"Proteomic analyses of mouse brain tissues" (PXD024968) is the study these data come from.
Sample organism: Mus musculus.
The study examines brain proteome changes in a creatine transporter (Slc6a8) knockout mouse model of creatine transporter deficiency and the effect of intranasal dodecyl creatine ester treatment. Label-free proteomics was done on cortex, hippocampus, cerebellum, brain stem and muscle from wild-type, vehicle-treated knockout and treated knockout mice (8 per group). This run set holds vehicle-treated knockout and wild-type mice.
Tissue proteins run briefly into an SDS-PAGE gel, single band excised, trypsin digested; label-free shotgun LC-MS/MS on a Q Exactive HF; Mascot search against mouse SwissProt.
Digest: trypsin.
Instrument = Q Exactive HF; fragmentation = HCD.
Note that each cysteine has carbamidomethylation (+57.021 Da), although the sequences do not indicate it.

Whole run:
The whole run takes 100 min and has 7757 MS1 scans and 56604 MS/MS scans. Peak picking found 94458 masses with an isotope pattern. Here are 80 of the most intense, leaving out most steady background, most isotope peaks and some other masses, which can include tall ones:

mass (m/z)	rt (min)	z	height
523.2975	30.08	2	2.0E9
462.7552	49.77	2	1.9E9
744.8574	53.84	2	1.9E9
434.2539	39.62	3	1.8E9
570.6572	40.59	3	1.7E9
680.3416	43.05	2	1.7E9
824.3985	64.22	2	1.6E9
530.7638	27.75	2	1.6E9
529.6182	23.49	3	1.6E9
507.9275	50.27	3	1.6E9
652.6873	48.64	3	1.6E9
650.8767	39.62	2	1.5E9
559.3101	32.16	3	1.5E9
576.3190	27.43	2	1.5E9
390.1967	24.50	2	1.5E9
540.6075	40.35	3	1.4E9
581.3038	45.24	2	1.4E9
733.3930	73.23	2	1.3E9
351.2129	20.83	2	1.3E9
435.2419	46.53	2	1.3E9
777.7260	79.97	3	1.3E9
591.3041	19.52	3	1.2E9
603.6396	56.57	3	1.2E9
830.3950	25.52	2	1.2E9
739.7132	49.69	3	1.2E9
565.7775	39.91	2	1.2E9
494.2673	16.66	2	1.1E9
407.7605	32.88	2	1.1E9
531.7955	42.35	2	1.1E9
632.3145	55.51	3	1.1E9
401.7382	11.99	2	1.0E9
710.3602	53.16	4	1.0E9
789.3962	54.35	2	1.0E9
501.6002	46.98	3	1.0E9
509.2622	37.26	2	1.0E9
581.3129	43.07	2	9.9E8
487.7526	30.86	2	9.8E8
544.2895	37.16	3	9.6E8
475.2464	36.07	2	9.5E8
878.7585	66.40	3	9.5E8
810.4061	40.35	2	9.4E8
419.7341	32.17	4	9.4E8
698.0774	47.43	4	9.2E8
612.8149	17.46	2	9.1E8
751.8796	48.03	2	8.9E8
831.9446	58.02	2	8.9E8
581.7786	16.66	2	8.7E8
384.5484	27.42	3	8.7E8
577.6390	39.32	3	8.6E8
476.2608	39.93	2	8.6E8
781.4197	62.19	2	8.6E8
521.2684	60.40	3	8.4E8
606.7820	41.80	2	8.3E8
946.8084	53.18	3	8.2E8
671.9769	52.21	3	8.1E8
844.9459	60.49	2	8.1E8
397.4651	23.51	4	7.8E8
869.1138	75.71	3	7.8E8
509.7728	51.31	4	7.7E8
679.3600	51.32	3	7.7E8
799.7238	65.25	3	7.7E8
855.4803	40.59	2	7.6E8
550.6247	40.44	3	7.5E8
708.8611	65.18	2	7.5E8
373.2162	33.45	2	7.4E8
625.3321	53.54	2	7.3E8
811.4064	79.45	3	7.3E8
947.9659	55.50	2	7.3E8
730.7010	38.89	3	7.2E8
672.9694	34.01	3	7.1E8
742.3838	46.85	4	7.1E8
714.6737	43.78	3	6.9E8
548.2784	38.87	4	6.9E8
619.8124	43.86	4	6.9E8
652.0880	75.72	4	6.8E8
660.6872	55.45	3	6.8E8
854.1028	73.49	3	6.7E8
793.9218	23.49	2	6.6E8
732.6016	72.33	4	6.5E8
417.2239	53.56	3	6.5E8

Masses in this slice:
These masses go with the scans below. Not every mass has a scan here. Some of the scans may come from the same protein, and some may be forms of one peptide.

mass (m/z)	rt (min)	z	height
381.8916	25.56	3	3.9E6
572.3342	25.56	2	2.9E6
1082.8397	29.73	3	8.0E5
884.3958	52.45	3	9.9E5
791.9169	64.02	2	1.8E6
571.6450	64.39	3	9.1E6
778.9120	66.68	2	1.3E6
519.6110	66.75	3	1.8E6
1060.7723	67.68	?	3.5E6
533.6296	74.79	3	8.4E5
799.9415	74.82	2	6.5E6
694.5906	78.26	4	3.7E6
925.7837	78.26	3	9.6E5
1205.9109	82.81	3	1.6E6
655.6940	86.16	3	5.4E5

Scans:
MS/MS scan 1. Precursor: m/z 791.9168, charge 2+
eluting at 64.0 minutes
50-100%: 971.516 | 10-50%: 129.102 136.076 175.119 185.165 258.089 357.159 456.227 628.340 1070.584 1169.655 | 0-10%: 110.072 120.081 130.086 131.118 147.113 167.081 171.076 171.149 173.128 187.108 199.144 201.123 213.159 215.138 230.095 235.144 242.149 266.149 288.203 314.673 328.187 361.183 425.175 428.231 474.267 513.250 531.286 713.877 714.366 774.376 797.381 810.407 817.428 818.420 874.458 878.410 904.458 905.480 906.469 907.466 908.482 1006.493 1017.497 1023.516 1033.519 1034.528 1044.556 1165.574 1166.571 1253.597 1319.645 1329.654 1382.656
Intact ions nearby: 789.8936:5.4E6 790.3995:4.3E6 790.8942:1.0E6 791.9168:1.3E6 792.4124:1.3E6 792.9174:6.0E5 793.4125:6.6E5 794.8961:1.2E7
Interpretation: GVPCVVPGTLEIEGR (confidence 99%)
From: Nebulin-related-anchoring protein (Nrap, Q80XB4)
Assignments:
129.102  a2
175.119  y1
357.159  int VPC
361.183  y3
456.227  int VPCV
474.267  y4
513.250  b5
713.877  y13++
874.458  y8
971.516  y9
1070.584  y10
1169.655  y11

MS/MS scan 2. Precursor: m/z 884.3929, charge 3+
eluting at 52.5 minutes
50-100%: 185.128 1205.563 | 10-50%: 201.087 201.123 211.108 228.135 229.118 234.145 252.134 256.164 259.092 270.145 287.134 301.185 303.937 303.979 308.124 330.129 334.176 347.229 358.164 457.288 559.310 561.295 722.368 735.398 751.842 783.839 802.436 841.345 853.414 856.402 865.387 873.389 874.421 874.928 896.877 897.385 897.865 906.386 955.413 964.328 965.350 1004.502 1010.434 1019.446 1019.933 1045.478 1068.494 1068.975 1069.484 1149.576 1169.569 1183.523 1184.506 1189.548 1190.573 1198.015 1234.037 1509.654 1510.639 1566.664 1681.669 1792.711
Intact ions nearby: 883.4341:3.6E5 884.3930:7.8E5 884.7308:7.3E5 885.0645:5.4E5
Interpretation: ALAEEVEVQDGPNDDGEM(+15.99)FMRPGK via the M+1 peak (confidence 80%) or ALAEEVEVQ(+0.98)DGPNDDGEM(+15.99)FMRPGK (confidence 10%)
The 1 Da shift has two readings: isotope or deamidation.
From: Cytochrome c1, heme protein, mitochondrial (Cyc1, Q9D0M3)
Assignments, taking the likeliest candidate:
185.128  b2
256.164  b3
301.185  y3
330.129  int AEE
358.164  int EEV
457.288  y4
735.398  y6
751.842  y14-CH4SO++
783.839  y14++
841.345  y15++
896.877  y16-NH3++
897.385  y16-NH3++ M+1
1004.502  y9-CH4SO
1010.434  y18-H2O++
1019.446  y18++
1068.494  y9
1068.975  y19++
1069.484  y19++ M+1
1183.523  y10
1198.015  y21++
1509.654  y13
1566.664  y14
1681.669  y15
1792.711  y16-NH3

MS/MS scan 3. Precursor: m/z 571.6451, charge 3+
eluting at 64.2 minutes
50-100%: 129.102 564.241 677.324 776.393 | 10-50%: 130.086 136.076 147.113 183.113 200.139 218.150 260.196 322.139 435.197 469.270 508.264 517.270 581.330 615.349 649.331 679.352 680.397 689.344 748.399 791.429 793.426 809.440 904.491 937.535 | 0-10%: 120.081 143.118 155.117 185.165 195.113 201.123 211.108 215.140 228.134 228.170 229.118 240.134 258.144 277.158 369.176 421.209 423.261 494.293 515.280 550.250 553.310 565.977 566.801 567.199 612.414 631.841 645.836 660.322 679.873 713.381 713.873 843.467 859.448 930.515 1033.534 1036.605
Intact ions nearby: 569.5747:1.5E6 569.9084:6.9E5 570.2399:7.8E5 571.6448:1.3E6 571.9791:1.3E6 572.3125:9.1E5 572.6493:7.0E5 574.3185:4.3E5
Interpretation: RYDEIVKEVSAYIK (confidence 99%)
From: Elongation factor 1-alpha 2 (Eef1a2, P62631)
Assignments:
129.102  y1-H2O
130.086  y1-NH3
136.076  imm Y
147.113  y1
201.123  int EV-CO
211.108  int EV-H2O
228.170  int VK
229.118  int EV
240.134  int KE-H2O
258.144  int KE
260.196  y2
322.139  int SAY
421.209  int VSAY
423.261  y3
435.197  b3
469.270  y8++
494.293  y4
508.264  b8-H2O++
517.270  b8++
564.241  b4
565.977  p-NH3+++
566.801  b9++
581.330  y5
645.836  b11++
649.331  a5
677.324  b5
680.397  y6
748.399  a6
776.393  b6
791.429  y7-H2O
809.440  y7
904.491  b7
937.535  y8
1033.534  b8
1036.605  y9

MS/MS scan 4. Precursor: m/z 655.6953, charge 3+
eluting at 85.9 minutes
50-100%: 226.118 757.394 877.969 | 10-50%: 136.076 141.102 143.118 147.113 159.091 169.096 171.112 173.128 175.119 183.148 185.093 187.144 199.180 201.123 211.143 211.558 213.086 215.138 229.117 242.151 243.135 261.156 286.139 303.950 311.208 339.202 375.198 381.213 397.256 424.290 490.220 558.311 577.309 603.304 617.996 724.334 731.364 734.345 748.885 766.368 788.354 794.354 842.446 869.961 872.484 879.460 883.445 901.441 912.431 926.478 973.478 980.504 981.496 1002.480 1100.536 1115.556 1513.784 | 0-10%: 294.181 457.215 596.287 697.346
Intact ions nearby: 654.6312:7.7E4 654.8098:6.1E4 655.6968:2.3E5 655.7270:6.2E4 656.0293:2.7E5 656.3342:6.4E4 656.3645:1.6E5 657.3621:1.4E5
Interpretation: unassigned

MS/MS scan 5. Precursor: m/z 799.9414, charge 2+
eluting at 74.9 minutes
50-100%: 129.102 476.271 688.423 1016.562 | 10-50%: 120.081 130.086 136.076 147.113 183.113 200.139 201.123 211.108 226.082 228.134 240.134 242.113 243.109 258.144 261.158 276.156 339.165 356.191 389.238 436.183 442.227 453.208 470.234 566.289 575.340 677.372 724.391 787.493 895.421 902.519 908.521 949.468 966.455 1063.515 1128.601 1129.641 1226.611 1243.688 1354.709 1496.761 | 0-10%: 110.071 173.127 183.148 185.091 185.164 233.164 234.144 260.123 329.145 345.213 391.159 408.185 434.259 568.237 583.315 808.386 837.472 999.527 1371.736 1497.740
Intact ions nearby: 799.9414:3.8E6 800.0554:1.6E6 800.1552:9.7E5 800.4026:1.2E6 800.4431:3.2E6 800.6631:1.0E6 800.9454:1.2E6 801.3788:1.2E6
Interpretation: LNQNLNDVLVSLEK (confidence 99%)
From: Myc box-dependent-interacting protein 1 (Bin1, O08539)
Assignments:
129.102  y1-H2O
130.086  y1-NH3
147.113  y1
173.127  int SL-CO
183.113  int SL-H2O
200.139  a2
201.123  int SL
211.108  b2-NH3
228.134  b2
243.109  int NQ
258.144  y2-H2O
276.156  y2
329.145  int NDV
339.165  b3-NH3
356.191  b3
389.238  y3
442.227  int LNDV
453.208  b4-NH3
470.234  b4
476.271  y4
566.289  b5-NH3
575.340  y5
583.315  b5
677.372  y12-H2O++
688.423  y6
787.493  y7
902.519  y8
999.527  y9-NH3
1016.562  y9
1129.641  y10
1243.688  y11
1354.709  y12-NH3
1371.736  y12
Likely interfering peptide: EKSELKMEIDDLASNMETVSK (3+), giving y2 234.144, y4 434.259, y7 808.386, y8 895.421, y9 966.455

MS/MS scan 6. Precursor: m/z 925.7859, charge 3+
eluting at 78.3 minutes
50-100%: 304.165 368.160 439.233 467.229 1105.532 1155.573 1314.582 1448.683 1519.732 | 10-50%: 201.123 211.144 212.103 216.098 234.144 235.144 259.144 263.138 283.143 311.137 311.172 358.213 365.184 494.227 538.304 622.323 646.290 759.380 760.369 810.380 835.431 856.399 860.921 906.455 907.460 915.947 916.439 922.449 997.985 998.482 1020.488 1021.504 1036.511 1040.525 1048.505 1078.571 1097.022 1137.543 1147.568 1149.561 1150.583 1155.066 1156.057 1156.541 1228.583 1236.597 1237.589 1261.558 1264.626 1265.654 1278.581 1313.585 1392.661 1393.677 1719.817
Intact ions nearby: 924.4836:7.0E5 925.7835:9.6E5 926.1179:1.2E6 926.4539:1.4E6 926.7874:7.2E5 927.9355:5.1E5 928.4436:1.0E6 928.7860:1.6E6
Interpretation: VGFYVNTFQSIAGLEENFHKEMSK (confidence 99%)
From: Myc box-dependent-interacting protein 1 (Bin1, O08539)
Assignments:
201.123  int SI
216.098  int NT
234.144  y2
235.144  int YV-CO
263.138  int YV
283.143  int FY-CO
304.165  b3
311.137  int FY
365.184  y3
368.160  int GFY
439.233  a4
467.229  b4
494.227  y4
622.323  y5
759.380  y6
760.369  y13++
906.455  y7
907.460  y7 M+1
915.947  y16-NH3++
997.985  y17++
998.482  y17++ M+1
1020.488  y8
1048.505  y18++
1097.022  y19-NH3++
1105.532  y19++
1155.066  y20++
1155.573  y20++ M+1
1236.597  y21++
1261.558  y10-NH3
1278.581  y10
1448.683  y12
1519.732  y13
1719.817  y15

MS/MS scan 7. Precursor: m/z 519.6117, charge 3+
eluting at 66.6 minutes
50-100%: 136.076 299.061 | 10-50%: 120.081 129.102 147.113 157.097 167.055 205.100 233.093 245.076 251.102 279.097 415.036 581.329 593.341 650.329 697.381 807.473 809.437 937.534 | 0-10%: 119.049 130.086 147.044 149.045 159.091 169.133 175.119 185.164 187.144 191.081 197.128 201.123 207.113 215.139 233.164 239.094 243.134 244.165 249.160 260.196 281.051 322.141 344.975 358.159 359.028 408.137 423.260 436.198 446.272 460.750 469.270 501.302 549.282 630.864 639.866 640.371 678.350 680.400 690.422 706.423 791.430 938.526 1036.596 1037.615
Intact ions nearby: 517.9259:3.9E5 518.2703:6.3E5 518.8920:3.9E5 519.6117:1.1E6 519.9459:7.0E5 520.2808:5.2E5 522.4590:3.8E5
Against scan 3, this peptide measures about 156.10 Da lighter. Recurring here: that scan's y2, y3, y5, y6, y7, y8, y8++ and y9. Moved by the same mass: that scan's b3 to 279.097 (b2 here), b4 to 408.137 (b3 here).
Interpretation: YDEIVKEVSAYIK (confidence 99%)
From: Elongation factor 1-alpha 2 (Eef1a2, P62631)
Assignments:
129.102  y1-H2O
130.086  y1-NH3
136.076  imm Y
147.113  y1
251.102  a2
260.196  y2
279.097  b2
322.141  int SAY
358.159  int DEI
408.137  b3
423.260  y3
460.750  y8-NH3++
469.270  y8++
581.329  y5
630.864  y11-H2O++
639.866  y11++
640.371  y11++ M+1
680.400  y6
697.381  y12++
791.430  y7-H2O
809.437  y7
937.534  y8
1036.596  y9
Likely interfering peptide: TMTLFSALR (2+), giving y1 175.119, b2 233.093, y4 446.272, y5 593.341, y6 706.423, y7 807.473

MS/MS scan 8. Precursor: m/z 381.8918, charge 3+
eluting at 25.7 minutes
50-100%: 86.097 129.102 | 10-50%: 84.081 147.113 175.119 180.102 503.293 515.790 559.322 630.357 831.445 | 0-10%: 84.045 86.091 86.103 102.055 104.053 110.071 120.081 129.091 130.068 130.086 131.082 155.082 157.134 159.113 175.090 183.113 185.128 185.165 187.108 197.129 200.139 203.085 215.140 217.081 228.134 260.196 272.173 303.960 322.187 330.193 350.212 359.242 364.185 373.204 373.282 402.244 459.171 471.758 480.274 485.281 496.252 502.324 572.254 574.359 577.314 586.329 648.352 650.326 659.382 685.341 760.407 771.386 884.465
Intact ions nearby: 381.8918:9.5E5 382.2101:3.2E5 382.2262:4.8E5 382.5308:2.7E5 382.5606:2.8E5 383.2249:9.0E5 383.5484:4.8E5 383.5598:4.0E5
Interpretation: IAKAEEELIK (confidence 99%)
From: a variant or close relative of Myc box-dependent-interacting protein 1 (Bin1, O08539)
Assignments:
84.045  imm E-H2O
84.081  imm K-NH3
86.097  imm L/I
102.055  imm E
129.102  y1-H2O
130.086  y1-NH3
147.113  y1
157.134  a2
185.128  b2
260.196  y2
373.282  y3
459.171  int AEEE
471.758  y8-NH3++
480.274  y8++
502.324  y4
515.790  y9++
760.407  y6
771.386  b7
831.445  y7
884.465  b8

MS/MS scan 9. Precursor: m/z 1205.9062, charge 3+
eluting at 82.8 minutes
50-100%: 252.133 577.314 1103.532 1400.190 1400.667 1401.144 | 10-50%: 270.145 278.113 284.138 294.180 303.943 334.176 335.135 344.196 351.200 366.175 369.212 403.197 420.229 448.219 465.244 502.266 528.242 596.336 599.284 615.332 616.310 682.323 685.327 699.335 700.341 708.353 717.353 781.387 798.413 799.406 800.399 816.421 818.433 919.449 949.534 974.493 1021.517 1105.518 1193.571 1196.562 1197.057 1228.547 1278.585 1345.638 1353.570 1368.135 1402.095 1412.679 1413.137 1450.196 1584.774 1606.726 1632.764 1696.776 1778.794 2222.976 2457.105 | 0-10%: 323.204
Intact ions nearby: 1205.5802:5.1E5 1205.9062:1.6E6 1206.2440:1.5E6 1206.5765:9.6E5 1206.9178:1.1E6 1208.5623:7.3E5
Interpretation: none found

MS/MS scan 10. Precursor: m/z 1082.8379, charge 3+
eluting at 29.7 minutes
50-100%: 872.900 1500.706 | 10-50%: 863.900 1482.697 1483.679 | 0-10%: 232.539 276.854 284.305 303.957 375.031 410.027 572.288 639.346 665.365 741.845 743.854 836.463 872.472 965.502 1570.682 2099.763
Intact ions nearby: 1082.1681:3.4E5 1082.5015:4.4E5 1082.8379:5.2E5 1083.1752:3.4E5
Interpretation: unidentified

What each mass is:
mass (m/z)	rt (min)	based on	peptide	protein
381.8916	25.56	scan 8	IAKAEEELIK	a variant or close relative of Bin1
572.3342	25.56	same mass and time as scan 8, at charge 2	IAKAEEELIK	a variant or close relative of Bin1
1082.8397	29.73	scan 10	unassigned	-
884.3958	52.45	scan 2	ALAEEVEVQDGPNDDGEM(+15.99)FMRPGK via the M+1 peak (uncertain)	Cyc1
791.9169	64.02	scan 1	GVPCVVPGTLEIEGR	Nrap
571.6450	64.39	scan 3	RYDEIVKEVSAYIK	Eef1a2
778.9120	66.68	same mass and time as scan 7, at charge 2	YDEIVKEVSAYIK	Eef1a2
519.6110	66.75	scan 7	YDEIVKEVSAYIK	Eef1a2
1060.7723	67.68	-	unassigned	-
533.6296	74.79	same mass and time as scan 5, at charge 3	LNQNLNDVLVSLEK	Bin1
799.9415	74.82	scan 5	LNQNLNDVLVSLEK	Bin1
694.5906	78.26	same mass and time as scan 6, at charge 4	VGFYVNTFQSIAGLEENFHKEMSK	Bin1
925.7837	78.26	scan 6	VGFYVNTFQSIAGLEENFHKEMSK	Bin1
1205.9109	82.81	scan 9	unassigned	-
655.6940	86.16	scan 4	unassigned	-

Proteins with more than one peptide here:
- Scans 3 and 7: 2 peptides of Elongation factor 1-alpha 2 (Eef1a2, P62631). These scans cover residues 166-179 of its 463 residues.
- Scans 5, 6 and 8: 3 peptides of Myc box-dependent-interacting protein 1 (Bin1, O08539) or of its close relatives.